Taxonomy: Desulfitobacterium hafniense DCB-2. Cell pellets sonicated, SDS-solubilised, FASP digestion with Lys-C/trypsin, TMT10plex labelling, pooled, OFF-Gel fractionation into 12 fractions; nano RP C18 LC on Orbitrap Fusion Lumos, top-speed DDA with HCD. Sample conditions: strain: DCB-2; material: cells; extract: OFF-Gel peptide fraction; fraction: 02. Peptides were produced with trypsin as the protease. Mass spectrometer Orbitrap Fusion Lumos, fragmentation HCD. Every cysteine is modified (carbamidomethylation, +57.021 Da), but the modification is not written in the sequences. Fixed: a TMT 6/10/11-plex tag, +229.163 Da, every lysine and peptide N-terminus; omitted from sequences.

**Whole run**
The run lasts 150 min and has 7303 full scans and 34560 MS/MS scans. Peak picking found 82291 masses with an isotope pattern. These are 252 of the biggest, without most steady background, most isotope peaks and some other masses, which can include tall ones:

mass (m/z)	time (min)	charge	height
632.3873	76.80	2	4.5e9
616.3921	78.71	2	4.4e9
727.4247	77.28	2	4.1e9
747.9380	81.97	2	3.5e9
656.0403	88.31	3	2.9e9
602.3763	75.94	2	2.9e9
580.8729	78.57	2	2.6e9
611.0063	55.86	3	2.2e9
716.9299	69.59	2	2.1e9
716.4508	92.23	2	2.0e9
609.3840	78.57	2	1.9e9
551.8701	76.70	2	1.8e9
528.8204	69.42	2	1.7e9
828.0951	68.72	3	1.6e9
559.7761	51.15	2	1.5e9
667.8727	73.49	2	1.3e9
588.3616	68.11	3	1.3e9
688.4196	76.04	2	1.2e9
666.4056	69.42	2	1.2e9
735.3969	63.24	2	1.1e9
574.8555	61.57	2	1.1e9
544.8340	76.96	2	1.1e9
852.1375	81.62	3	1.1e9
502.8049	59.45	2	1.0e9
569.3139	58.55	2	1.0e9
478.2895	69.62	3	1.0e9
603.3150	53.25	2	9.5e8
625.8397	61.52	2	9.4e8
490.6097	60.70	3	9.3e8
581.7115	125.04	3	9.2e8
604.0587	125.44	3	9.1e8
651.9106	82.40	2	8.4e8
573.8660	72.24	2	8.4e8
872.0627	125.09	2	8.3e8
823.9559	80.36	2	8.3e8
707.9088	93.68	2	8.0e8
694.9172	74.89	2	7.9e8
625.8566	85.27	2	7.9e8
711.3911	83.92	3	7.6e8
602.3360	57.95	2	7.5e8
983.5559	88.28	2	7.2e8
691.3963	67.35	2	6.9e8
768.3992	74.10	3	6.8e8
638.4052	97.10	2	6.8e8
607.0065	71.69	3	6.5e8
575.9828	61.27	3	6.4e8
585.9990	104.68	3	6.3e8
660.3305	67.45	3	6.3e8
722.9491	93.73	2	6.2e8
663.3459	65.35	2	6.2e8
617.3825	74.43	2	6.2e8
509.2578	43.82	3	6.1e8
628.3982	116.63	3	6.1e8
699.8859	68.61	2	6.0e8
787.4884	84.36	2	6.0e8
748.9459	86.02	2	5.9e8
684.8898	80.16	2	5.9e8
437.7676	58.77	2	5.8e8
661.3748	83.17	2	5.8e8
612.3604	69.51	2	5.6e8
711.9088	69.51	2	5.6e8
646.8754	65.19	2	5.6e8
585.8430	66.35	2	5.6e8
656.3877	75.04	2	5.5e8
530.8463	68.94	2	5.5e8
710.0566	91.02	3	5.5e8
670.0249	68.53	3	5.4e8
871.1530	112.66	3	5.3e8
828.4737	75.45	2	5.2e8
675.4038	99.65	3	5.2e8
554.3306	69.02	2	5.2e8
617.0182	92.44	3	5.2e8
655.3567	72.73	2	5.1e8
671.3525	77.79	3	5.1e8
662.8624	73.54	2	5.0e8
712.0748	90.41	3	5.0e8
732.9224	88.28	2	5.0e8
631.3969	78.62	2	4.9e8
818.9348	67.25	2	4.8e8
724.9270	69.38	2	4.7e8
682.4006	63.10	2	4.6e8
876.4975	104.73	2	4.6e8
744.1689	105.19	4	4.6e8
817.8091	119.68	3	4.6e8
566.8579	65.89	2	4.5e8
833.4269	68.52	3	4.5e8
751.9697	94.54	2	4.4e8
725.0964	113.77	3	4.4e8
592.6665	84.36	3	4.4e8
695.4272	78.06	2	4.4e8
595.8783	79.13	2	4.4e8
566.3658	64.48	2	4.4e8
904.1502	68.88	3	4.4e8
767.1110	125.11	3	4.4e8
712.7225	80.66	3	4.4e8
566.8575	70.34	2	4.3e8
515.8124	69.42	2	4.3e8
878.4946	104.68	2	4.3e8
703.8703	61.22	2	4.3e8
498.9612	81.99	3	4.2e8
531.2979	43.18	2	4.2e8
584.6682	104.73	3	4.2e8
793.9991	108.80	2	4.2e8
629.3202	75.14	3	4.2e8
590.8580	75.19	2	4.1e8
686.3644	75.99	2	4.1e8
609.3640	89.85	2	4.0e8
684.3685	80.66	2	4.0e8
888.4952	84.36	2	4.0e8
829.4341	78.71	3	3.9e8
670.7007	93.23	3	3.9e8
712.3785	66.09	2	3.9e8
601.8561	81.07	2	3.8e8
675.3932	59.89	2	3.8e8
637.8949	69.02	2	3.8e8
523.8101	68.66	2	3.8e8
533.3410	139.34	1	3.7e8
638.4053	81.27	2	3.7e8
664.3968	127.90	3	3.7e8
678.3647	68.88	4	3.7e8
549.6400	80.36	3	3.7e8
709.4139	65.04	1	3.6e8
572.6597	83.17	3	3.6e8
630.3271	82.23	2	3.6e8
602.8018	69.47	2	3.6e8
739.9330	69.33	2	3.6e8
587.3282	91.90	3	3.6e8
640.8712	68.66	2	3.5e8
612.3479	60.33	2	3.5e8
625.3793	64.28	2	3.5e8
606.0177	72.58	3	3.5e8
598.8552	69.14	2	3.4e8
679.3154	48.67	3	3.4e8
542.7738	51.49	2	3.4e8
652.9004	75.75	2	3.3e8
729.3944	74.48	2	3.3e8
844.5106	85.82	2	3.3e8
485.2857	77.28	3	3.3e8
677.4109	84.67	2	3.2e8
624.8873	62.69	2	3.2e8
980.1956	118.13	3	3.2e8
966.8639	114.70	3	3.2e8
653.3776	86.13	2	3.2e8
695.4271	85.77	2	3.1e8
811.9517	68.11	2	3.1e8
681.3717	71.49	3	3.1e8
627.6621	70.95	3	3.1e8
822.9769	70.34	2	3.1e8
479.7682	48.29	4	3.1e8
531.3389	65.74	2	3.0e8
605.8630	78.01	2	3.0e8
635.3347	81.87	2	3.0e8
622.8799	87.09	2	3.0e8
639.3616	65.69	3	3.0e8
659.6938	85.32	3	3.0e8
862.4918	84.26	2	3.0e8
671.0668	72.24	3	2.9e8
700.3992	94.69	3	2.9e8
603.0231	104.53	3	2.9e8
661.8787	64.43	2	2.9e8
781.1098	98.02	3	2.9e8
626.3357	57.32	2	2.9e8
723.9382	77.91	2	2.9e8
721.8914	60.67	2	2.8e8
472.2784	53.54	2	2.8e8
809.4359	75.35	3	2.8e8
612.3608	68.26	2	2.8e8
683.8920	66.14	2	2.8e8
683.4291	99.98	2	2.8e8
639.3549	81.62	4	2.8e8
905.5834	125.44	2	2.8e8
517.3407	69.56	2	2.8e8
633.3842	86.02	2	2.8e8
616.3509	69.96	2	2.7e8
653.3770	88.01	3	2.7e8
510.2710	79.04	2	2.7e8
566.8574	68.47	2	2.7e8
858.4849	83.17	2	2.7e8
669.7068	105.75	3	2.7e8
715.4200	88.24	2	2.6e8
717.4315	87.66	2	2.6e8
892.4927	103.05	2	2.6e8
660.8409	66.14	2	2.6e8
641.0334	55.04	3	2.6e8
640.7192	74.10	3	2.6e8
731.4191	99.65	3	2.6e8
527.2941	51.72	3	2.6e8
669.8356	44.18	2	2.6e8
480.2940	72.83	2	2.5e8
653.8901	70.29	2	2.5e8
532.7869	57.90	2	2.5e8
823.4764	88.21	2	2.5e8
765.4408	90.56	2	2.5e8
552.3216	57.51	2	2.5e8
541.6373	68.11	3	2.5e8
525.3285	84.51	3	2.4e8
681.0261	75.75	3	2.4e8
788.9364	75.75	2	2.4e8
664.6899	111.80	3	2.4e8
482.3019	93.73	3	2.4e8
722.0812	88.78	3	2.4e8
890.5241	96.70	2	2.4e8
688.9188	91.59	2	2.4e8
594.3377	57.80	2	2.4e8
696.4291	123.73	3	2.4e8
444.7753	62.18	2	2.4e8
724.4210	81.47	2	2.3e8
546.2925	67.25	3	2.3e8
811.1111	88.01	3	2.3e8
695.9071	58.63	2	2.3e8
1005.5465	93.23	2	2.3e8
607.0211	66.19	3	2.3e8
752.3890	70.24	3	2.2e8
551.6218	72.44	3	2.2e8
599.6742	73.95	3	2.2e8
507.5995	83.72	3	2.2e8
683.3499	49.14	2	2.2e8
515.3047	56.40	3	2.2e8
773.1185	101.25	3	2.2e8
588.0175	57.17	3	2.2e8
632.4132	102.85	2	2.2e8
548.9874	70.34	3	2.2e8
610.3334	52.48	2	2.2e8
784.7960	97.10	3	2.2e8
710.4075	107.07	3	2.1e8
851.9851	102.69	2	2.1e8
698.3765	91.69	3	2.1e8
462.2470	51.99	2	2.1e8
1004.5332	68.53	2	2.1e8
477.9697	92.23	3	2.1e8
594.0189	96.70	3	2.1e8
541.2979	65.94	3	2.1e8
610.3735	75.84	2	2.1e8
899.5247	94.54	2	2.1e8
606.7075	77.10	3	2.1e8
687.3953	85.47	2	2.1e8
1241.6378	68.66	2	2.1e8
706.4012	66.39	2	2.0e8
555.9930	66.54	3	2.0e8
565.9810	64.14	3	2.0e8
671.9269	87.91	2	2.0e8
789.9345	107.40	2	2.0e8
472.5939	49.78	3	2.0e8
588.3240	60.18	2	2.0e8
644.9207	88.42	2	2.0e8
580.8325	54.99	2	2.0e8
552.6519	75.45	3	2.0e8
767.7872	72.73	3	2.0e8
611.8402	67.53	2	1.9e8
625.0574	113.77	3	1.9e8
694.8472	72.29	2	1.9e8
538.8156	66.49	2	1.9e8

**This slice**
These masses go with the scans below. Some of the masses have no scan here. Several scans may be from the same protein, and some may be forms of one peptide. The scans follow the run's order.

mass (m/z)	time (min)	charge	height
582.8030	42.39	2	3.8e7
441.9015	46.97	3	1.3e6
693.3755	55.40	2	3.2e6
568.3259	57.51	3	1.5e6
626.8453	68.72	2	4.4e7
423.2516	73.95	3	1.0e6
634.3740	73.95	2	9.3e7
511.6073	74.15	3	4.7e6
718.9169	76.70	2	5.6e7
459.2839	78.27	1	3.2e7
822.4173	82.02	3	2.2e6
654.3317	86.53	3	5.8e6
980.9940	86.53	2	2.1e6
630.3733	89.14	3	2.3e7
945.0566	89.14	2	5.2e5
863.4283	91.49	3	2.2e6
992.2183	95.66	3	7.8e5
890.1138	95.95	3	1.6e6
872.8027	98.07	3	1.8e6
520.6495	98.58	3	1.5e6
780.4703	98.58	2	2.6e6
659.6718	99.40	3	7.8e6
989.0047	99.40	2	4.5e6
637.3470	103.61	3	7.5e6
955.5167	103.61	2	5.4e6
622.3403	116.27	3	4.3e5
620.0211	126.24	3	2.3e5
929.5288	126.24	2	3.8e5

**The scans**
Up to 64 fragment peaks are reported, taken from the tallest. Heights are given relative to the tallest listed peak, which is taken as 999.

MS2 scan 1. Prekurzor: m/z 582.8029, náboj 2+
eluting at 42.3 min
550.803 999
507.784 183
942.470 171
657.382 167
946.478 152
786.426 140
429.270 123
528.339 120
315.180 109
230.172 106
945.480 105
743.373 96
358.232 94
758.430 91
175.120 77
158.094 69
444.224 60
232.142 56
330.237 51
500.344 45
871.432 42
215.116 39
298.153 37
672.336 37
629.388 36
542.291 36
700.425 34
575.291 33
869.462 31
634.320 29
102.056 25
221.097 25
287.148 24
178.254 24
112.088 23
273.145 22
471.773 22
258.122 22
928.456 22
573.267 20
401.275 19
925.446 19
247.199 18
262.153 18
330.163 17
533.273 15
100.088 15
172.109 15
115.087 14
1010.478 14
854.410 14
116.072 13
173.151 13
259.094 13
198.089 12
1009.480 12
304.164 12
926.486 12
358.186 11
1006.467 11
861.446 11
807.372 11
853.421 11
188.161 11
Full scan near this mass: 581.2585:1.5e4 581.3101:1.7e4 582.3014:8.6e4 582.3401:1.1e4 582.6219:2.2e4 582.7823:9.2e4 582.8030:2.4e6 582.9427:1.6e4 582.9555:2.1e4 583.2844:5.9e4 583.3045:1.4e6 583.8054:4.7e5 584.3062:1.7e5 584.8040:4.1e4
Assigned peaks:
175.120 → y1 +R
232.142 → y2 +G
807.372 → y7
358.232 → b1 +Q
429.270 → b2 +A
528.339 → b3 +V
657.382 → b4 +E
786.426 → b5 +E
158.094 → y1-NH3
215.116 → y2-NH3
315.180 → y3-CH4SO
444.224 → y4-CH4SO
573.267 → y5-CH4SO
672.336 → y6-CH4SO
743.373 → y7-CH4SO
869.462 → b6-CH4SO
926.486 → b7-CH4SO
330.237 → a1
401.275 → a2
500.344 → a3
629.388 → a4
758.430 → a5
550.803 → prec-CH4SO++
102.056 → immonium E
112.088 → immonium R-NH3
230.172 → cleaved tag
What it could be:
1. QAVEEM(ox)GR (prob. 99%)
Protein: LL-diaminopimelate aminotransferase (dapL, Q18T09)

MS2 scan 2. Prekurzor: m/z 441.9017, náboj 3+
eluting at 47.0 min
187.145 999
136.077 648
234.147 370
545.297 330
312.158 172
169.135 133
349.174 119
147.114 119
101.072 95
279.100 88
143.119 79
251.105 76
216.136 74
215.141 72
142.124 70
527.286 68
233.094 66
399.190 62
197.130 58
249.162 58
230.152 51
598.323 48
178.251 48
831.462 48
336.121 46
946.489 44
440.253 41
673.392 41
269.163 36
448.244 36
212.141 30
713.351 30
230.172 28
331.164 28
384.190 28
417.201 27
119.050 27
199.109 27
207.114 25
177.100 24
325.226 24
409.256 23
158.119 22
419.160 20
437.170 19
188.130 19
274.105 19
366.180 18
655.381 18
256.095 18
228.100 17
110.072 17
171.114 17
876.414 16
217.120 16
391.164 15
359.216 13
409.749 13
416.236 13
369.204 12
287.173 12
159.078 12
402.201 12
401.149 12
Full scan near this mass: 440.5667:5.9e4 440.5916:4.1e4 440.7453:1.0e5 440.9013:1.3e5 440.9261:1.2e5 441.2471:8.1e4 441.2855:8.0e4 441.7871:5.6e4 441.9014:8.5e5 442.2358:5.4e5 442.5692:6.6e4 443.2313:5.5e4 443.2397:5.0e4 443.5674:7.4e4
Assigned peaks: -
What it could be: not identified

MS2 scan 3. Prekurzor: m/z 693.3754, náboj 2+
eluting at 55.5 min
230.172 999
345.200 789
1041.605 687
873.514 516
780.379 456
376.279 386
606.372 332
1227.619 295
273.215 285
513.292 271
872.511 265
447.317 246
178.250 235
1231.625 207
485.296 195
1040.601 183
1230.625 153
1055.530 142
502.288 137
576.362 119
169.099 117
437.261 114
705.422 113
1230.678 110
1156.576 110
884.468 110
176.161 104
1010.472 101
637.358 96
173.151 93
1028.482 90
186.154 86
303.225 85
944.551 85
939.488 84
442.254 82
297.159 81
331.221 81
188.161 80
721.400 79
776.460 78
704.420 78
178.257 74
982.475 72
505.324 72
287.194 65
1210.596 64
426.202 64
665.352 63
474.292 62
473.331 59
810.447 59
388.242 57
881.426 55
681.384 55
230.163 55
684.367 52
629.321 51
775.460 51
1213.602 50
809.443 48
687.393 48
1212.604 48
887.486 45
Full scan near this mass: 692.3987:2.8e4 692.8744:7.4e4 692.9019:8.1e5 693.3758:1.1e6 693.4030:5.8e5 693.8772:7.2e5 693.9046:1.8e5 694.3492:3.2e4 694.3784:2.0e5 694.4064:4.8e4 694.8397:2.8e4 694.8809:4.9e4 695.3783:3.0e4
Assigned peaks:
376.279 → y1 +K
505.324 → y2 +E
606.372 → y3 +T
721.400 → y4 +D
884.468 → y5 +Y
1055.530 → y7 +GN
331.221 → b1 +T
388.242 → b2 +G
502.288 → b3 +N
665.352 → b4 +Y
780.379 → b5 +D
881.426 → b6 +T
1010.472 → b7 +E
303.225 → a1
474.292 → a3
637.358 → a4
982.475 → a7
684.367 → prec-H2O++
230.172 → cleaved tag
What it could be:
1. TGNYDTEK (prob. 99%)
Protein: LL-diaminopimelate aminotransferase (dapL, Q18T09)
Looks chimeric with: DPAPAQEAK, charge 2, m/z 692.90; its peaks: b2 442.254, y2 447.317, b3 513.292, y3 576.362, b5 681.384, y4 704.420, y5 775.460, b6 809.443, y6 872.511, y8 1040.601

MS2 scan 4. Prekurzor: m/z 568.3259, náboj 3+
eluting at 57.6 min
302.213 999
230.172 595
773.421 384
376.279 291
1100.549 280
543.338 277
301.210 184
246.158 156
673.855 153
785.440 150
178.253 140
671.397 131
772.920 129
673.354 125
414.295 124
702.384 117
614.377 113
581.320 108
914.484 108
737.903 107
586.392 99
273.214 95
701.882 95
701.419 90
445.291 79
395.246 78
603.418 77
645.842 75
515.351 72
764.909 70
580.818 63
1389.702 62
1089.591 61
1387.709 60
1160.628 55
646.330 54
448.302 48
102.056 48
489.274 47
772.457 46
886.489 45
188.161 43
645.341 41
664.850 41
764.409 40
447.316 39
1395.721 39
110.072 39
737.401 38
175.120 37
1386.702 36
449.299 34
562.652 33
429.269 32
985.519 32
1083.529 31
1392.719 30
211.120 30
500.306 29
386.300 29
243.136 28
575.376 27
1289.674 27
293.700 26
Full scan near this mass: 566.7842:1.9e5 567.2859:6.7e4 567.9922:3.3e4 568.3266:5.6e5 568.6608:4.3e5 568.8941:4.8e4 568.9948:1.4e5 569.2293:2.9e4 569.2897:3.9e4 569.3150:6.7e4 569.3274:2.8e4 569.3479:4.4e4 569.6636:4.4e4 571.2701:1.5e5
Assigned peaks:
376.279 → y1 +K
603.418 → y3 +AR
302.213 → y3++
395.246 → y5++ +AD
1089.591 → y8 +GNE
1160.628 → y9 +A
580.818 → y9++
1289.674 → y10 +E
645.341 → y10++
701.882 → y11++ +L
301.210 → b1 +A
414.295 → b2 +L
543.338 → b3 +E
614.377 → b4 +A
671.397 → b5 +G
785.440 → b6 +N
914.484 → b7 +E
985.519 → b8 +A
1100.549 → b9 +D
515.351 → y2-NH3
586.392 → y3-NH3
293.700 → y3-NH3++
701.419 → y4-NH3
772.457 → y5-NH3
1083.529 → b9-NH3
273.214 → a1
386.300 → a2
886.489 → a7
562.652 → prec-NH3+++
243.136 → LE internal
102.056 → immonium E
230.172 → cleaved tag
702.384 → y11++ 13C
What it could be:
1. ALEAGNEADARK (prob. 99%)
Protein: Phage shock protein A, PspA (Dhaf_3075, B8G037)

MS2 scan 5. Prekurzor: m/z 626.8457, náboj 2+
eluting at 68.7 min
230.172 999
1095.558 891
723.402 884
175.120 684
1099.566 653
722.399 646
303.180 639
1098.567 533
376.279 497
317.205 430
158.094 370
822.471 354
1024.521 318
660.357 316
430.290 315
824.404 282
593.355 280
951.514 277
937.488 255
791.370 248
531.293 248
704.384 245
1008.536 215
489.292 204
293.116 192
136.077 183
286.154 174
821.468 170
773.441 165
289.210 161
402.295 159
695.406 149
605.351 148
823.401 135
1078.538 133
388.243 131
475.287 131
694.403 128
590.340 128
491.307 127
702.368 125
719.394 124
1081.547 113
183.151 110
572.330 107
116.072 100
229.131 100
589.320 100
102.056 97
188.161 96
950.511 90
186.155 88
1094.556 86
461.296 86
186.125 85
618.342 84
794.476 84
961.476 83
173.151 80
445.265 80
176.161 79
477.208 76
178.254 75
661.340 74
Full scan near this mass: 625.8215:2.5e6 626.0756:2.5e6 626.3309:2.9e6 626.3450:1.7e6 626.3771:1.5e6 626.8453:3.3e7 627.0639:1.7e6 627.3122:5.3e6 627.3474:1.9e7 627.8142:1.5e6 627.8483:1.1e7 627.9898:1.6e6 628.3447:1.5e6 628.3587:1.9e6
Assigned peaks:
175.120 → y1 +R
303.180 → y3 +GA
531.293 → y5 +VE
823.401 → y7 +YE
317.205 → b1 +S
430.290 → b2 +I
593.355 → b3 +Y
722.399 → b4 +E
821.468 → b5 +V
950.511 → b6 +E
158.094 → y1-NH3
229.131 → y2-NH3
286.154 → y3-NH3
704.384 → b4-H2O
289.210 → a1
402.295 → a2
694.403 → a4
102.056 → immonium E
136.077 → immonium Y
230.172 → cleaved tag
What it could be:
1. SIYEVEGAR (prob. 99%)
Protein: LL-diaminopimelate aminotransferase (dapL, Q18T09)

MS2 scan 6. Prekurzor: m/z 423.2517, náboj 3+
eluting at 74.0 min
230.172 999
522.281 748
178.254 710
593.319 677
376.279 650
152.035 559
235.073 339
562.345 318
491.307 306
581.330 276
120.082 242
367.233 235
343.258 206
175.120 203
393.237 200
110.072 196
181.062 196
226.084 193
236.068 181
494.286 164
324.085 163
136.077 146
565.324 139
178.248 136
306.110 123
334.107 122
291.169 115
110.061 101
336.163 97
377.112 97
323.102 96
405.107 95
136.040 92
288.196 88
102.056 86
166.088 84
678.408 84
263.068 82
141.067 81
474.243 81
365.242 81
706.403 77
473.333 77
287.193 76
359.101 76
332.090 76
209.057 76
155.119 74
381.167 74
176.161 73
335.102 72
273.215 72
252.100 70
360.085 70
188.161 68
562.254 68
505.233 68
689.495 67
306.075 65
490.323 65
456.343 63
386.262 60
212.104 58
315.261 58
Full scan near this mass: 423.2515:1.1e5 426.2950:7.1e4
Assigned peaks:
376.279 → y1 +K
491.307 → y2 +D
562.345 → y3 +A
393.237 → b1 +Y
522.281 → b2 +E
593.319 → b3 +A
706.403 → b4 +L
365.242 → a1
494.286 → a2
565.324 → a3
678.408 → a4
102.056 → immonium E
136.077 → immonium Y
230.172 → cleaved tag
What it could be:
1. YEALADK (prob. 98%)
Protein: Phage shock protein A, PspA (Dhaf_3075, B8G037)

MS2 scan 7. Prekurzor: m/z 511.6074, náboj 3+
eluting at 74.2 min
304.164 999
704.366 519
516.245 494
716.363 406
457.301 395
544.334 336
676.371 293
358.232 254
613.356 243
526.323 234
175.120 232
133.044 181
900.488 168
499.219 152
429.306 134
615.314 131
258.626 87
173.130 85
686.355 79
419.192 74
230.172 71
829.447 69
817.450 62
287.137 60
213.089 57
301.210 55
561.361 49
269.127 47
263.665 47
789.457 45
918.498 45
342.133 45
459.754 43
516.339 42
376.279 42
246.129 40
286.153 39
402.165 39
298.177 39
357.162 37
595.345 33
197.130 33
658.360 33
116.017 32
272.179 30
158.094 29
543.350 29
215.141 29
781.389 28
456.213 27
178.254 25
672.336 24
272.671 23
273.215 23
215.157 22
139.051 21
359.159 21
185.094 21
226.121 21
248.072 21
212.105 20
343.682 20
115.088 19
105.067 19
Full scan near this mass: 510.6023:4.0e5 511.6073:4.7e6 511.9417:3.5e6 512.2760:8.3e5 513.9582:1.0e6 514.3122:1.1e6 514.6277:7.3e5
Assigned peaks:
175.120 → y1 +R
304.164 → y2 +E
419.192 → y3 +D
516.245 → y4 +P
258.626 → y4++
615.314 → y5 +V
716.363 → y6 +T
829.447 → y7 +I
301.210 → b1 +A
358.232 → b2 +G
457.301 → b3 +V
544.334 → b4 +S
704.366 → b5 +C
817.450 → b6 +I
918.498 → b7 +T
158.094 → y1-NH3
286.153 → y2-H2O
287.137 → y2-NH3
402.165 → y3-NH3
499.219 → y4-NH3
526.323 → b4-H2O
686.355 → b5-H2O
900.488 → b7-H2O
273.215 → a1
429.306 → a3
516.339 → a4
676.371 → a5
789.457 → a6
185.094 → PD-CO internal
197.130 → VP internal
213.089 → PD internal
215.141 → IT internal
248.072 → SC internal
298.177 → TVP internal
342.133 → PDE internal
133.044 → immonium C(cam)
230.172 → cleaved tag
What it could be:
1. AGVSCITVPDER (prob. 99%)
Protein: D-amino-acid transaminase (Dhaf_4429, B8FVN2)

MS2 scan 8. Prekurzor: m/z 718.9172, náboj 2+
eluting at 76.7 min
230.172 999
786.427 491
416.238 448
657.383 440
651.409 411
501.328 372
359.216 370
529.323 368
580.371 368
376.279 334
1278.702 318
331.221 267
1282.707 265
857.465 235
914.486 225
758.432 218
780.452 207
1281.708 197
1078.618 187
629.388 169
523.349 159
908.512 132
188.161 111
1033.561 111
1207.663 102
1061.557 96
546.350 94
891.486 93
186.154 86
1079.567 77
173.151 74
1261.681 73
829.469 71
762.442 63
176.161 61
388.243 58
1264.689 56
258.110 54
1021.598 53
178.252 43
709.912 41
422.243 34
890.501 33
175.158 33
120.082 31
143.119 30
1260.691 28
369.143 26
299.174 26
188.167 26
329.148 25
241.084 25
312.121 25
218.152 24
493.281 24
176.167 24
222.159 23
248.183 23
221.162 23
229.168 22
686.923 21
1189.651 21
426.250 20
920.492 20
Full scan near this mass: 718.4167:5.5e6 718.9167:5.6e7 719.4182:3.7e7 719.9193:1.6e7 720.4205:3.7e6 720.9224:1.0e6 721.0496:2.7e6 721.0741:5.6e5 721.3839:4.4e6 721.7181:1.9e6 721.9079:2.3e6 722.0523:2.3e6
Assigned peaks:
376.279 → y1 +K
523.349 → y2 +F
580.371 → y3 +G
651.409 → y4 +A
780.452 → y5 +E
908.512 → y6 +Q
1021.598 → y7 +L
1078.618 → y8 +G
359.216 → b1 +E
416.238 → b2 +G
529.323 → b3 +L
657.383 → b4 +Q
786.427 → b5 +E
857.465 → b6 +A
914.486 → b7 +G
1061.557 → b8 +F
762.442 → y5-H2O
890.501 → y6-H2O
891.486 → y6-NH3
331.221 → a1
388.243 → a2
501.328 → a3
629.388 → a4
758.432 → a5
829.469 → a6
1033.561 → a8
709.912 → prec-H2O++
258.110 → QE internal
299.174 → GLQ internal
329.148 → QEA internal
120.082 → immonium F
230.172 → cleaved tag
What it could be:
1. EGLQEAGFK (prob. 99%)
Protein: LL-diaminopimelate aminotransferase (dapL, Q18T09)

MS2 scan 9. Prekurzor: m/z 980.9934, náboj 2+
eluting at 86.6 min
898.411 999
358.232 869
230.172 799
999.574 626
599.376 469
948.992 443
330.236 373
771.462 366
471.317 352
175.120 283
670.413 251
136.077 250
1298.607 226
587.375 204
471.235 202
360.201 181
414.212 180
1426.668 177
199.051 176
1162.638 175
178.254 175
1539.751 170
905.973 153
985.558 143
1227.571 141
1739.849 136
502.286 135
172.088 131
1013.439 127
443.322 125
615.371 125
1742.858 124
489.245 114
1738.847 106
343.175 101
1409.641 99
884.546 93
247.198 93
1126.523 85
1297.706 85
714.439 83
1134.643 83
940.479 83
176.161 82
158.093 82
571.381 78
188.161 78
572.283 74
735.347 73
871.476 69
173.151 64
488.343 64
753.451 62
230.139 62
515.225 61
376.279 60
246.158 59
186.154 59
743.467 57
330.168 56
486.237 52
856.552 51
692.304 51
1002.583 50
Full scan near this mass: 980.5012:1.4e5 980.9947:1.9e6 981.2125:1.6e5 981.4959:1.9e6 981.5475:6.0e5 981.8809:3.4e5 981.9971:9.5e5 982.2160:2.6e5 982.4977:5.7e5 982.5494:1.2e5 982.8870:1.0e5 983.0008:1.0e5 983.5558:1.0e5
Assigned peaks:
175.120 → y1 +R
246.158 → y2 +A
360.201 → y3 +N
489.245 → y4 +E
358.232 → b1 +Q
471.317 → b2 +I
599.376 → b3 +Q
670.413 → b4 +A
771.462 → b5 +T
884.546 → b6 +I
999.574 → b7 +D
1162.638 → b8 +Y
158.093 → y1-NH3
343.175 → y3-NH3
471.235 → y4-H2O
572.283 → y5-CH4SO
735.347 → y6-CH4SO
898.411 → y7-CH4SO
1013.439 → y8-CH4SO
1126.523 → y9-CH4SO
1227.571 → y10-CH4SO
1298.607 → y11-CH4SO
1426.668 → y12-CH4SO
1539.751 → y13-CH4SO
753.451 → b5-H2O
330.236 → a1
443.322 → a2
571.381 → a3
743.467 → a5
856.552 → a6
1134.643 → a8
948.992 → prec-CH4SO++
330.168 → TID internal
136.077 → immonium Y
230.172 → cleaved tag
What it could be:
1. QIQATIDYYM(ox)ENAR (prob. 99%)
Protein: LL-diaminopimelate aminotransferase (dapL, Q18T09)

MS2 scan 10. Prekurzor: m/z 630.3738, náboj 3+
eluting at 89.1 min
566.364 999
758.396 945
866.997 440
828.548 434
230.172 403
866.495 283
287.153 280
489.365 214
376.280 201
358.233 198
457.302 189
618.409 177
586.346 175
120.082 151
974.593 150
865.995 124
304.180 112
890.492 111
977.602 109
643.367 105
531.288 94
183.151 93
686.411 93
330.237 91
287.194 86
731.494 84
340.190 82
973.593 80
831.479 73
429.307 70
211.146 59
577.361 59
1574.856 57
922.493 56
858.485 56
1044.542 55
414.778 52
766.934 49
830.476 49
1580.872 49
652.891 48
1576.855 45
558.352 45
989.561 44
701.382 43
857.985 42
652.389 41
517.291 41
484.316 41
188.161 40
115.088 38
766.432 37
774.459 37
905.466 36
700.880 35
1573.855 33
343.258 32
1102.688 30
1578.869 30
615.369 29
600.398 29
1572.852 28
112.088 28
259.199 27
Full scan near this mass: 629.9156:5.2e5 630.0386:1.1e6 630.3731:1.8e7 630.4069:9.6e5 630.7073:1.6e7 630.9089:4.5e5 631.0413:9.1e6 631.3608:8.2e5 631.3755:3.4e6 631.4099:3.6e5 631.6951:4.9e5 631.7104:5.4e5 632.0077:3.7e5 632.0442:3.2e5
Assigned peaks:
376.280 → y1 +K
489.365 → y2 +L
618.409 → y3 +E
731.494 → y4 +L
828.548 → y5 +P
414.778 → y5++
566.364 → y7++ +FR
652.389 → y9++ +GD
287.194 → b1 +G
358.233 → b2 +A
457.302 → b3 +V
586.346 → b4 +E
643.367 → b5 +G
758.396 → b6 +D
905.466 → b7 +F
531.288 → b8++ +R
700.880 → b11++ +PLE
600.398 → y3-H2O
484.316 → y6-NH3++
615.369 → y8-NH3++
1044.542 → b8-NH3
259.199 → a1
330.237 → a2
429.307 → a3
558.352 → a4
183.151 → PL-CO internal
211.146 → PL internal
304.180 → FR internal
340.190 → PLE internal
112.088 → immonium R-NH3
120.082 → immonium F
230.172 → cleaved tag
652.891 → y9++ 13C
701.382 → b11++ 13C
What it could be:
1. GAVEGDFRPLELK (prob. 99%)
Protein: ATP-dependent 6-phosphofructokinase (pfkA, B8FUE2)

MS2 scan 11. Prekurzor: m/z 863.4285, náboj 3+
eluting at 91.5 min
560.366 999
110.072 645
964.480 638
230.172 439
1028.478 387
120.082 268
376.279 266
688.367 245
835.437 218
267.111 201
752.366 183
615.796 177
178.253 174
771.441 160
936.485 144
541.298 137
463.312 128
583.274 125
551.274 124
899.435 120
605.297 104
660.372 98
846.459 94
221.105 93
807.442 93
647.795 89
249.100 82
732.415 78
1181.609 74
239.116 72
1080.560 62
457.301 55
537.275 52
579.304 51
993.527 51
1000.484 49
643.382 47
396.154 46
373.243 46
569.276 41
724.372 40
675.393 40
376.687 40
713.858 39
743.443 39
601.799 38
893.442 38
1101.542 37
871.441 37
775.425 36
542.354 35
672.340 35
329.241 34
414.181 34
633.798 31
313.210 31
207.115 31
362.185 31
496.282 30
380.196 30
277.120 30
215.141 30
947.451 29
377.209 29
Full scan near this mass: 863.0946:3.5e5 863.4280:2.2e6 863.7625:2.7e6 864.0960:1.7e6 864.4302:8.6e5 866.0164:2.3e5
Assigned peaks:
376.279 → y1 +K
463.312 → y2 +S
560.366 → y3 +P
675.393 → y4 +D
732.415 → y5 +G
846.459 → y6 +N
993.527 → y7 +F
1080.560 → y8 +S
1181.609 → y9 +T
377.209 → b1 +M(ox)
605.297 → b3 +NN
752.366 → b4 +F
899.435 → b5 +F
1028.478 → b6 +E
583.274 → b7++ +H
647.795 → b8++ +E
542.354 → y3-H2O
541.298 → b3-CH4SO
688.367 → b4-CH4SO
835.437 → b5-CH4SO
964.480 → b6-CH4SO
1101.542 → b7-CH4SO
724.372 → a4
871.441 → a5
1000.484 → a6
215.141 → IT internal
239.116 → EH-CO internal
249.100 → EH-H2O internal
267.111 → EH internal
277.120 → FE internal
362.185 → HEI-H2O internal
380.196 → HEI internal
396.154 → EHE internal
414.181 → FEH internal
110.072 → immonium H
120.082 → immonium F
230.172 → cleaved tag
What it could be:
1. M(ox)NNFFEHEITSFNGDPSK (prob. 99%)
Protein: Shikimate kinase (aroK, B8FQ91)

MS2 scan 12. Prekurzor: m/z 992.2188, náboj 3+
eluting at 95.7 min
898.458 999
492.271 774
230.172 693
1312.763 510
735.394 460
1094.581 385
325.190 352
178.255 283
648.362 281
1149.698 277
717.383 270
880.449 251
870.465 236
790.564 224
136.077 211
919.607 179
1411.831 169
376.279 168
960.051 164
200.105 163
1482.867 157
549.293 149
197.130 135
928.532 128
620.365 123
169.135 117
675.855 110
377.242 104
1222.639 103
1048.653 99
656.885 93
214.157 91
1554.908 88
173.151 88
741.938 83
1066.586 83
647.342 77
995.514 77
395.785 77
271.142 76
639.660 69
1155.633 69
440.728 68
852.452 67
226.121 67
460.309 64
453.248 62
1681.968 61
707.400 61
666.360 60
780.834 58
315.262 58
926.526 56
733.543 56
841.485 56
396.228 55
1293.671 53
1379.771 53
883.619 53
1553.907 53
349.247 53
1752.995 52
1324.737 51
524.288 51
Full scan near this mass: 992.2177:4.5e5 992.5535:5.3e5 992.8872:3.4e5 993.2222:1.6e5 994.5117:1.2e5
Assigned peaks:
376.279 → y1 +K
733.543 → y2 +K
790.564 → y3 +G
395.785 → y3++
919.607 → y4 +E
460.309 → y4++
1048.653 → y5 +E
1149.698 → y6 +T
1312.763 → y7 +Y
656.885 → y7++
1411.831 → y8 +V
1482.867 → y9 +A
741.938 → y9++
1553.907 → y10 +A
1681.968 → y12 +GA
841.485 → y12++
1752.995 → y13 +A
377.242 → b1 +F
492.271 → b2 +N(deam)
549.293 → b3 +G
648.362 → b4 +V
735.394 → b5 +S
898.458 → b6 +Y
995.514 → b7 +P
1094.581 → b8 +V
1222.639 → b9 +Q
1293.671 → b10 +A
1155.633 → y18-NH3++
717.383 → b5-H2O
880.449 → b6-H2O
349.247 → a1
620.365 → a4
707.400 → a5
870.465 → a6
1066.586 → a8
169.135 → PV-CO internal
197.130 → PV internal
200.105 → QA internal
271.142 → AGAA internal
325.190 → PVQ internal
396.228 → PVQA internal
453.248 → PVQAG internal
524.288 → PVQAGA internal
136.077 → immonium Y
230.172 → cleaved tag
1554.908 → y10 13C
What it could be:
1. FN(deam)GVSYPVQAGAAAVYTEEGKK (prob. 99%)
Protein: LL-diaminopimelate aminotransferase (dapL, Q18T09)

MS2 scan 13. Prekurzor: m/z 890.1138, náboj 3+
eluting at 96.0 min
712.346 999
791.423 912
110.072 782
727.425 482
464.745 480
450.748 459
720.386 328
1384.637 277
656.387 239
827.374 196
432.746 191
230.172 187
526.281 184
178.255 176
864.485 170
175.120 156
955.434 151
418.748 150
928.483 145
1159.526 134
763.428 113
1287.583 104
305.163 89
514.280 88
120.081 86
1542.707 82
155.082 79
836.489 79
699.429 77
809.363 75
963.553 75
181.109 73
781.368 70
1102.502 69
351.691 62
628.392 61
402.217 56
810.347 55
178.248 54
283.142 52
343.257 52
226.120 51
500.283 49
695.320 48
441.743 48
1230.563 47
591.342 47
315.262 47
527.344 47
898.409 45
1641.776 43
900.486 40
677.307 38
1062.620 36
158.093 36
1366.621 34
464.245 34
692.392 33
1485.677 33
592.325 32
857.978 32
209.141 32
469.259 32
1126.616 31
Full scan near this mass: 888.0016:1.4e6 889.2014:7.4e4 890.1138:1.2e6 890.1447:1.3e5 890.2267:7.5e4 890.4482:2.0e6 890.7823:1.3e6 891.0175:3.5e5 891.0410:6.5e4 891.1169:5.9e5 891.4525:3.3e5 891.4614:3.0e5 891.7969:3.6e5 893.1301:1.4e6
Assigned peaks:
175.120 → y1 +R
469.259 → y3 +FF
526.281 → y4 +G
712.346 → y6 +GE
827.374 → y7 +N(deam)
898.409 → y8 +A
955.434 → y9 +G
1102.502 → y10 +F
1159.526 → y11 +G
1230.563 → y12 +A
1287.583 → y13 +G
1384.637 → y14 +P
1485.677 → y15 +T
1542.707 → y16 +G
1641.776 → y17 +V
343.257 → b1 +L
591.342 → b3 +M(ox)T
720.386 → b4 +E
791.423 → b5 +A
928.483 → b6 +H
464.745 → b6++
514.280 → b7++ +V
1126.616 → b8 +V
592.325 → b9++ +G
158.093 → y1-NH3
305.163 → y2-NH3
695.320 → y6-NH3
809.363 → y7-H2O
810.347 → y7-NH3
1366.621 → y14-H2O
527.344 → b3-CH4SO
656.387 → b4-CH4SO
727.425 → b5-CH4SO
864.485 → b6-CH4SO
963.553 → b7-CH4SO
1062.620 → b8-CH4SO
315.262 → a1
692.392 → a4
763.428 → a5
900.486 → a6
155.082 → PG internal
226.120 → PGA internal
283.142 → PGAG internal
110.072 → immonium H
120.081 → immonium F
230.172 → cleaved tag
What it could be:
1. LM(ox)TEAHVVGTPGAGFGAN(deam)GEGFFR (prob. 99%)
Protein: LL-diaminopimelate aminotransferase (dapL, Q18T09)

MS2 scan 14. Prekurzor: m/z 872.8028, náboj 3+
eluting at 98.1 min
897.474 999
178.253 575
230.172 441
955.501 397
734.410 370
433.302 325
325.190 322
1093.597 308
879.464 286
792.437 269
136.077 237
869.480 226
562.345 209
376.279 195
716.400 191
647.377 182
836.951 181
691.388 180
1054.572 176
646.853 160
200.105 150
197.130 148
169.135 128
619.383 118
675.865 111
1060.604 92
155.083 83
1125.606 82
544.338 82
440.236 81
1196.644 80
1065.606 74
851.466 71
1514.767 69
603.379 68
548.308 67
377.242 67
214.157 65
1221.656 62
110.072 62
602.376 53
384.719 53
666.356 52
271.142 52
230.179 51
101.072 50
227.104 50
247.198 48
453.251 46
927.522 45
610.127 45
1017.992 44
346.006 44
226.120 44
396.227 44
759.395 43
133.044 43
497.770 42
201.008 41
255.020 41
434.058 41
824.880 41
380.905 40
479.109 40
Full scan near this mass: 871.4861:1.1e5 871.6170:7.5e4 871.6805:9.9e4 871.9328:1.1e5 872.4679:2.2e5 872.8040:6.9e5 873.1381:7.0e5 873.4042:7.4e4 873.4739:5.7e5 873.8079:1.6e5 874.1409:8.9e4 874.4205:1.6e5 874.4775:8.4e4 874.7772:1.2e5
Assigned peaks:
376.279 → y1 +K
433.302 → y2 +G
562.345 → y3 +E
691.388 → y4 +E
792.437 → y5 +T
955.501 → y6 +Y
1054.572 → y7 +V
1125.606 → y8 +A
1196.644 → y9 +A
377.242 → b1 +F
548.308 → b3 +NG
647.377 → b4 +V
734.410 → b5 +S
897.474 → b6 +Y
1093.597 → b8 +PV
1221.656 → b9 +Q
544.338 → y3-H2O
851.466 → y15-H2O++
716.400 → b5-H2O
879.464 → b6-H2O
619.383 → a4
869.480 → a6
1065.606 → a8
169.135 → PV-CO internal
197.130 → PV internal
200.105 → QA internal
271.142 → NGV internal
325.190 → PVQ internal
396.227 → PVQA internal
453.251 → PVQAG internal
101.072 → immonium Q
136.077 → immonium Y
230.172 → cleaved tag
What it could be:
1. FNGVSYPVQAGAAAVYTEEGK (prob. 99%)
Protein: LL-diaminopimelate aminotransferase (dapL, Q18T09)

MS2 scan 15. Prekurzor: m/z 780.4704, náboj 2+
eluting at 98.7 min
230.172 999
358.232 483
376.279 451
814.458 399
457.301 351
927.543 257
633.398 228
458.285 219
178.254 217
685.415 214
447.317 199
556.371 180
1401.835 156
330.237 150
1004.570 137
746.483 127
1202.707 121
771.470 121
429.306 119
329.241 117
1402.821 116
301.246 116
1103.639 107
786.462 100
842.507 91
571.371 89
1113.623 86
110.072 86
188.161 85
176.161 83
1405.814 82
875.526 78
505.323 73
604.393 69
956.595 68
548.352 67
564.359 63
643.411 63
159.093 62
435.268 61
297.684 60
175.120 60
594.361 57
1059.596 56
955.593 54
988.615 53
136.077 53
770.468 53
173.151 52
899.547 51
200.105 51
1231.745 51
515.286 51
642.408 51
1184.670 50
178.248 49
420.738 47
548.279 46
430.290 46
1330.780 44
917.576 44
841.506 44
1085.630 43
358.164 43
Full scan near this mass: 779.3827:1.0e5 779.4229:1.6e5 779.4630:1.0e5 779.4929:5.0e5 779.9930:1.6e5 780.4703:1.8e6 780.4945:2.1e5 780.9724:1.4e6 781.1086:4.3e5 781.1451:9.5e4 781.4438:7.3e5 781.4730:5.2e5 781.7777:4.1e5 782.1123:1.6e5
Assigned peaks:
376.279 → y1 +K
447.317 → y2 +A
633.398 → y3 +W
746.483 → y4 +L
875.526 → y5 +E
1004.570 → y6 +E
1103.639 → y7 +V
1202.707 → y8 +V
358.232 → b1 +Q
457.301 → b2 +V
556.371 → b3 +V
685.415 → b4 +E
814.458 → b5 +E
927.543 → b6 +L
1113.623 → b7 +W
1184.670 → b8 +A
430.290 → y2-NH3
1085.630 → y7-H2O
330.237 → a1
429.306 → a2
786.462 → a5
899.547 → a6
771.470 → prec-H2O++
358.164 → VEE internal
159.093 → immonium W
230.172 → cleaved tag
What it could be:
1. QVVEELWAK (prob. 99%)
Protein: Shikimate kinase (aroK, B8FQ91)
Looks chimeric with: VEIAQALVEK, charge 2, m/z 779.49; its peaks: b2 458.285, y2 505.323, b3 571.371, y3 604.393, b4 642.408, b5 770.468, b6 841.506

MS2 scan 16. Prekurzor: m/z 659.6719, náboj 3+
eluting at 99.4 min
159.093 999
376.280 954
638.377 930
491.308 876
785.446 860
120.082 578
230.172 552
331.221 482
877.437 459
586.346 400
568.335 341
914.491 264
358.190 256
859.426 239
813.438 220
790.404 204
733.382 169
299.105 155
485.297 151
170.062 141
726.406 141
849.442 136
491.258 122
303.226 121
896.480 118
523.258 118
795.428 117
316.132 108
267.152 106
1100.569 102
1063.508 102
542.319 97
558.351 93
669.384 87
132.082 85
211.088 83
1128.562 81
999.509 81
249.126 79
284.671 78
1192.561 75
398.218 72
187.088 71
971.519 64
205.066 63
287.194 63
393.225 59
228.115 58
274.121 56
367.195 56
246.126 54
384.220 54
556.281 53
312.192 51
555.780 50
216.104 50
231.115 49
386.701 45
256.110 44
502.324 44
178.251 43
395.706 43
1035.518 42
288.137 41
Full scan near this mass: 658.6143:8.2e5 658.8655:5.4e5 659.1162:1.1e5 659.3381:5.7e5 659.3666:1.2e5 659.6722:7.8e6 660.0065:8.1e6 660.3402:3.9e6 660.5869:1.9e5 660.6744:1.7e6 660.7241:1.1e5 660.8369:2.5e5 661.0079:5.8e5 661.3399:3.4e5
Assigned peaks:
376.280 → y1 +K
491.308 → y2 +D
638.377 → y3 +F
785.446 → y4 +F
393.225 → y4++
914.491 → y5 +E
1100.569 → y6 +W
331.221 → b1 +T
485.297 → b3 +PG
586.346 → b4 +T
733.382 → b5 +M(ox)
790.404 → b6 +G
877.437 → b7 +S
1192.561 → b9 +WE
384.220 → y4-H2O++
896.480 → y5-H2O
568.335 → b4-H2O
669.384 → b5-CH4SO
726.406 → b6-CH4SO
813.438 → b7-CH4SO
859.426 → b7-H2O
1128.562 → b9-CH4SO
303.226 → a1
558.351 → a4
849.442 → a7
205.066 → M(ox)G internal
246.126 → SW-CO internal
256.110 → SW-H2O internal
274.121 → SW internal
288.137 → WE-CO internal
316.132 → WE internal
120.082 → immonium F
159.093 → immonium W
230.172 → cleaved tag
What it could be:
1. TPGTM(ox)GSWEFFDK (prob. 99%)
Protein: LL-diaminopimelate aminotransferase (dapL, Q18T09)

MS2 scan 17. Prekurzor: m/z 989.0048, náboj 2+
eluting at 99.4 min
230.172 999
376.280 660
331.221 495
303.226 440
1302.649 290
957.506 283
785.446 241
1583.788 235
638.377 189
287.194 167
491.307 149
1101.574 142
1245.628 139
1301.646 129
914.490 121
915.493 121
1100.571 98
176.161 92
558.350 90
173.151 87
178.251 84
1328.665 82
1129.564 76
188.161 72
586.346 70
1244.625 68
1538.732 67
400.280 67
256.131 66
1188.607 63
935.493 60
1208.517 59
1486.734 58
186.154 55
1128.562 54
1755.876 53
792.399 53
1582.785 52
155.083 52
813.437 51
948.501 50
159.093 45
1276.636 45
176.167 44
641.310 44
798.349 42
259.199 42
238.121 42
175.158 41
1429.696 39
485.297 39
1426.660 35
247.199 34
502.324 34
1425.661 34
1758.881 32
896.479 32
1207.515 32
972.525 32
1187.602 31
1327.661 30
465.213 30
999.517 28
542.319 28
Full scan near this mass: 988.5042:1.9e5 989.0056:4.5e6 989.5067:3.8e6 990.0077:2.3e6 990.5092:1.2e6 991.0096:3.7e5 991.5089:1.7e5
The same neutral mass as scan 16, at another charge and at about the same time. Recurring here: that scan's b3, b4, y1, y2, y3, y4, y5 and y6.
Assigned peaks:
376.280 → y1 +K
491.307 → y2 +D
638.377 → y3 +F
785.446 → y4 +F
914.490 → y5 +E
1100.571 → y6 +W
1187.602 → y7 +S
1244.625 → y8 +G
331.221 → b1 +T
485.297 → b3 +PG
586.346 → b4 +T
896.479 → y5-H2O
1327.661 → y9-CH4SO
1582.785 → y12-CH4SO
813.437 → b7-CH4SO
999.517 → b8-CH4SO
1128.562 → b9-CH4SO
303.226 → a1
400.280 → a2
558.350 → a4
238.121 → PGT-H2O internal
256.131 → PGT internal
159.093 → immonium W
230.172 → cleaved tag
915.493 → y5 13C
What it could be:
1. TPGTM(ox)GSWEFFDK (prob. 99%)
Protein: LL-diaminopimelate aminotransferase (dapL, Q18T09)

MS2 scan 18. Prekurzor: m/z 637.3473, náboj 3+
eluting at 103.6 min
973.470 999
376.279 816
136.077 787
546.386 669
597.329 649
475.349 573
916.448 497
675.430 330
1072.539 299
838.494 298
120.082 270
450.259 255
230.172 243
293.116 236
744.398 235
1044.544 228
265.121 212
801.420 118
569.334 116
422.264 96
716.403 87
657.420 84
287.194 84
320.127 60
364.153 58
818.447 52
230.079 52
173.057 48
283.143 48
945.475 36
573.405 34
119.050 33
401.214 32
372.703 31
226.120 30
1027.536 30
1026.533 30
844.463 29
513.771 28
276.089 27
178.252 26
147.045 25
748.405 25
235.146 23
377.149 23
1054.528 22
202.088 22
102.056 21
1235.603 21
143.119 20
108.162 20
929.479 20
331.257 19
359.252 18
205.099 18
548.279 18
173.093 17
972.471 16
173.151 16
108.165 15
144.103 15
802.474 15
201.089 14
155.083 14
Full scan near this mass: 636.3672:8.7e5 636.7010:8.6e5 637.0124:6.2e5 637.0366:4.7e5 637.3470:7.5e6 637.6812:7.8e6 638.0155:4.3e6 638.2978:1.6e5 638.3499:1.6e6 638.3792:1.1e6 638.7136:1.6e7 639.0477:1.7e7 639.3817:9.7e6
Assigned peaks:
376.279 → y1 +K
475.349 → y2 +V
546.386 → y3 +A
675.430 → y4 +E
838.494 → y5 +Y
287.194 → b1 +G
450.259 → b2 +Y
597.329 → b3 +F
744.398 → b4 +F
801.420 → b5 +G
916.448 → b6 +D
973.470 → b7 +G
1072.539 → b8 +V
1235.603 → b9 +Y
359.252 → y1-NH3
657.420 → y4-H2O
1054.528 → b8-H2O
422.264 → a2
569.334 → a3
716.403 → a4
945.475 → a7
1044.544 → a8
173.057 → GD internal
173.093 → EA-CO internal
201.089 → EA internal
205.099 → FG internal
230.079 → GDG internal
265.121 → YE-CO internal
293.116 → YE internal
320.127 → FGD internal
364.153 → YEA internal
377.149 → FGDG internal
102.056 → immonium E
120.082 → immonium F
136.077 → immonium Y
230.172 → cleaved tag
What it could be:
1. GYFFGDGVYEAVK (prob. 99%)
Protein: D-amino-acid transaminase (Dhaf_4429, B8FVN2)

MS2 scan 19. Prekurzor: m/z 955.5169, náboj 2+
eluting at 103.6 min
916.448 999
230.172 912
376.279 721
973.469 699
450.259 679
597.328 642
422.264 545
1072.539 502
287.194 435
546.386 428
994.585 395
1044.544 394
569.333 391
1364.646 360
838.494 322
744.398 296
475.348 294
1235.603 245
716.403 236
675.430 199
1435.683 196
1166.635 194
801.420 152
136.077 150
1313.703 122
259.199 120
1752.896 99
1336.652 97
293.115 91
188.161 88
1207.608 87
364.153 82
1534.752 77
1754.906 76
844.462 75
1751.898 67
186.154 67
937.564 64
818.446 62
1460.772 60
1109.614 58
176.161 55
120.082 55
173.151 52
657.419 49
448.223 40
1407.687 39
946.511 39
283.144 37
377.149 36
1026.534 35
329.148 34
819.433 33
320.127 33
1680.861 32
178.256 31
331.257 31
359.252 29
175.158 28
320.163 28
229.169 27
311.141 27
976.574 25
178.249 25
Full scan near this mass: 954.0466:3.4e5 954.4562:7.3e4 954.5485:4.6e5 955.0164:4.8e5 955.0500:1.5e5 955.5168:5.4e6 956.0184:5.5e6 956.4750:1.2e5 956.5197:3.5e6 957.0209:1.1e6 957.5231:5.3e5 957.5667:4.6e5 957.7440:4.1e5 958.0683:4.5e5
Same neutral mass as scan 18, in a different charge state and at about the same time. The peaks in common include scan 18's b7, b8, b9, y1, y2, y3, y4 and y5.
Assigned peaks:
376.279 → y1 +K
475.348 → y2 +V
546.386 → y3 +A
675.430 → y4 +E
838.494 → y5 +Y
937.564 → y6 +V
994.585 → y7 +G
1109.614 → y8 +D
1166.635 → y9 +G
1313.703 → y10 +F
1460.772 → y11 +F
287.194 → b1 +G
450.259 → b2 +Y
597.328 → b3 +F
744.398 → b4 +F
801.420 → b5 +G
916.448 → b6 +D
973.469 → b7 +G
1072.539 → b8 +V
1235.603 → b9 +Y
1364.646 → b10 +E
1435.683 → b11 +A
1534.752 → b12 +V
359.252 → y1-NH3
657.419 → y4-H2O
976.574 → y7-H2O
259.199 → a1
422.264 → a2
569.333 → a3
716.403 → a4
1044.544 → a8
1207.608 → a9
1336.652 → a10
1407.687 → a11
946.511 → prec-H2O++
283.144 → YF-CO internal
293.115 → YE internal
311.141 → YF internal
320.127 → FGD internal
320.163 → GVY internal
329.148 → GDGV internal
364.153 → YEA internal
377.149 → FGDG internal
120.082 → immonium F
136.077 → immonium Y
230.172 → cleaved tag
What it could be:
1. GYFFGDGVYEAVK (prob. 99%)
Protein: D-amino-acid transaminase (Dhaf_4429, B8FVN2)

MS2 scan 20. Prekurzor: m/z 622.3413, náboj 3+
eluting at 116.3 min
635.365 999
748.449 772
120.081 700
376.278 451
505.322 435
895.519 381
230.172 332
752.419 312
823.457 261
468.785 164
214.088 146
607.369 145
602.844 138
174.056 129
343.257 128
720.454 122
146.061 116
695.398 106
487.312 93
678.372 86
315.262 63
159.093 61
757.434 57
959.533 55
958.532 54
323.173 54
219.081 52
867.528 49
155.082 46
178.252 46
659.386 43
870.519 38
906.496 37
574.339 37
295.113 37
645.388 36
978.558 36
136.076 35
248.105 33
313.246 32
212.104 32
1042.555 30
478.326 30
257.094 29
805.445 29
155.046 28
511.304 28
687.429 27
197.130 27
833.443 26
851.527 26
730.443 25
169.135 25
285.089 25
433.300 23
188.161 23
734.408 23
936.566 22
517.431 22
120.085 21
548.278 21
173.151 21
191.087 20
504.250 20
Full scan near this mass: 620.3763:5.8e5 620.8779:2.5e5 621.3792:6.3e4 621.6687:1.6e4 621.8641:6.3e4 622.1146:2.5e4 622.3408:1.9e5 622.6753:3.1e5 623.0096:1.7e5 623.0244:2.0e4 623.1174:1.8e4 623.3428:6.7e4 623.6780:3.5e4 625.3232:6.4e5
Assigned peaks:
376.278 → y1 +K
505.322 → y2 +E
695.398 → y3 +W(kyn)
752.419 → y4 +G
823.457 → y5 +A
343.257 → b1 +L
635.365 → b3 +YE
748.449 → b4 +I
895.519 → b5 +F
1042.555 → b6 +M(ox)
487.312 → y2-H2O
678.372 → y3-NH3
734.408 → y4-H2O
805.445 → y5-H2O
906.496 → y6-CH4SO
730.443 → b4-H2O
978.558 → b6-CH4SO
315.262 → a1
478.326 → a2
607.369 → a3
720.454 → a4
867.528 → a5
191.087 → M(ox)A-CO internal
219.081 → M(ox)A internal
248.105 → GW(kyn) internal
295.113 → FM(ox) internal
120.081 → immonium F
136.076 → immonium Y
159.093 → immonium W
230.172 → cleaved tag
What it could be:
1. LYEIFM(ox)AGW(kyn)EK (prob. 90%)
Protein: D-amino-acid transaminase (Dhaf_4429, B8FVN2)

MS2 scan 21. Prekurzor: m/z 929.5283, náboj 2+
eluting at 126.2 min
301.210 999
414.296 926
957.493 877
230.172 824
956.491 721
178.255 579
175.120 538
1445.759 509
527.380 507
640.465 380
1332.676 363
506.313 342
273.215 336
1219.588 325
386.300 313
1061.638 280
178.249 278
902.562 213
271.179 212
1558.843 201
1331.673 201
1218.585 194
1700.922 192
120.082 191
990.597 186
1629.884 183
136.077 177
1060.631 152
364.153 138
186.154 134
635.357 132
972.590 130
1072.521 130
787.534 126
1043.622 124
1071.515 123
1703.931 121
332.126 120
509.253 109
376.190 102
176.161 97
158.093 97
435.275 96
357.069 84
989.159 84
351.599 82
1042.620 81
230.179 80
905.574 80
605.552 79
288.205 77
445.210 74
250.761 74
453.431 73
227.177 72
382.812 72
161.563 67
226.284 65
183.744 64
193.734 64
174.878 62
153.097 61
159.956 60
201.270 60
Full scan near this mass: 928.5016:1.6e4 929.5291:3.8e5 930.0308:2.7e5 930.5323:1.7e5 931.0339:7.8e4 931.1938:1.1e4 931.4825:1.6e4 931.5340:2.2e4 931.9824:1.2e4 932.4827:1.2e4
Assigned peaks:
175.120 → y1 +R
288.205 → y2 +I
435.275 → y3 +F
506.313 → y4 +A
635.357 → y5 +E
956.491 → y8 +SAY
1071.515 → y9 +D
1218.585 → y10 +F
1331.673 → y11 +L
301.210 → b1 +A
414.296 → b2 +I
527.380 → b3 +I
640.465 → b4 +L
787.534 → b5 +F
902.562 → b6 +D
1060.631 → b8 +SA
158.093 → y1-NH3
271.179 → y2-NH3
1042.620 → b8-H2O
273.215 → a1
386.300 → a2
227.177 → II internal
364.153 → AYE internal
376.190 → LFD internal
120.082 → immonium F
136.077 → immonium Y
230.172 → cleaved tag
1072.521 → y9 13C
What it could be:
1. AIILFDSAYEAFIR (prob. 99%)
Protein: LL-diaminopimelate aminotransferase (dapL, Q18T09)

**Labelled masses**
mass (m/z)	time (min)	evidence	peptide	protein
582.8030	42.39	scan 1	QAVEEM(ox)GR	dapL
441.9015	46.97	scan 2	unassigned	-
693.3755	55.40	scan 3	TGNYDTEK	dapL
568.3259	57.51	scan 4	ALEAGNEADARK	Phage shock protein A, PspA (B8G037)
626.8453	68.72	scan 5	SIYEVEGAR	dapL
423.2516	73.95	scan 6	YEALADK	Phage shock protein A, PspA (B8G037)
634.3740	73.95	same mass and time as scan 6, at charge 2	YEALADK	Phage shock protein A, PspA (B8G037)
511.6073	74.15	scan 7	AGVSCITVPDER	D-amino-acid transaminase (B8FVN2)
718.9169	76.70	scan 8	EGLQEAGFK	dapL
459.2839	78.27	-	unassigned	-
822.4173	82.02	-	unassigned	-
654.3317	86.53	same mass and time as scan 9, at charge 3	QIQATIDYYM(ox)ENAR	dapL
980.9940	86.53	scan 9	QIQATIDYYM(ox)ENAR	dapL
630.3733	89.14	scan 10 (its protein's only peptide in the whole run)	GAVEGDFRPLELK	pfkA (rests on one peptide)
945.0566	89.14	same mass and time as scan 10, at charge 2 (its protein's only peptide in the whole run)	GAVEGDFRPLELK	pfkA (rests on one peptide)
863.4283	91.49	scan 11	M(ox)NNFFEHEITSFNGDPSK	aroK
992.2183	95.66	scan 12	FN(deam)GVSYPVQAGAAAVYTEEGKK	dapL
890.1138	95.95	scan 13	LM(ox)TEAHVVGTPGAGFGAN(deam)GEGFFR	dapL
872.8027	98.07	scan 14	FNGVSYPVQAGAAAVYTEEGK	dapL
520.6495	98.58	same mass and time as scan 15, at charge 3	QVVEELWAK	aroK
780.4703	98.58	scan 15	QVVEELWAK	aroK
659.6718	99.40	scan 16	TPGTM(ox)GSWEFFDK	dapL
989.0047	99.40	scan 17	TPGTM(ox)GSWEFFDK	dapL
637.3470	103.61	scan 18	GYFFGDGVYEAVK	D-amino-acid transaminase (B8FVN2)
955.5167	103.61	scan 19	GYFFGDGVYEAVK	D-amino-acid transaminase (B8FVN2)
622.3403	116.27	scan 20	LYEIFM(ox)AGW(kyn)EK	D-amino-acid transaminase (B8FVN2)
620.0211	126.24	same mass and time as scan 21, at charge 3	AIILFDSAYEAFIR	dapL
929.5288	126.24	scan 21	AIILFDSAYEAFIR	dapL

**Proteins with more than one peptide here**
- Scans 1, 3, 5, 8, 9, 12, 13, 14, 16, 17 and 21: 10 peptides of LL-diaminopimelate aminotransferase (dapL, Q18T09). These scans cover residues 58-65, 145-152, 211-224, 231-239, 292-327, 331-339 and 353-389 of its 411 residues.
- Scans 4 and 6: 2 peptides of Phage shock protein A, PspA (Dhaf_3075, B8G037). These scans cover residues 78-89 and 172-178 of its 225 residues.
- Scans 7, 18, 19 and 20: 3 peptides of D-amino-acid transaminase (Dhaf_4429, B8FVN2). These scans cover residues 28-40, 132-143 and 278-288 of its 295 residues.
- Scans 11 and 15: 2 peptides of Shikimate kinase (aroK, B8FQ91). These scans cover residues 1-18 and 158-166 of its 207 residues.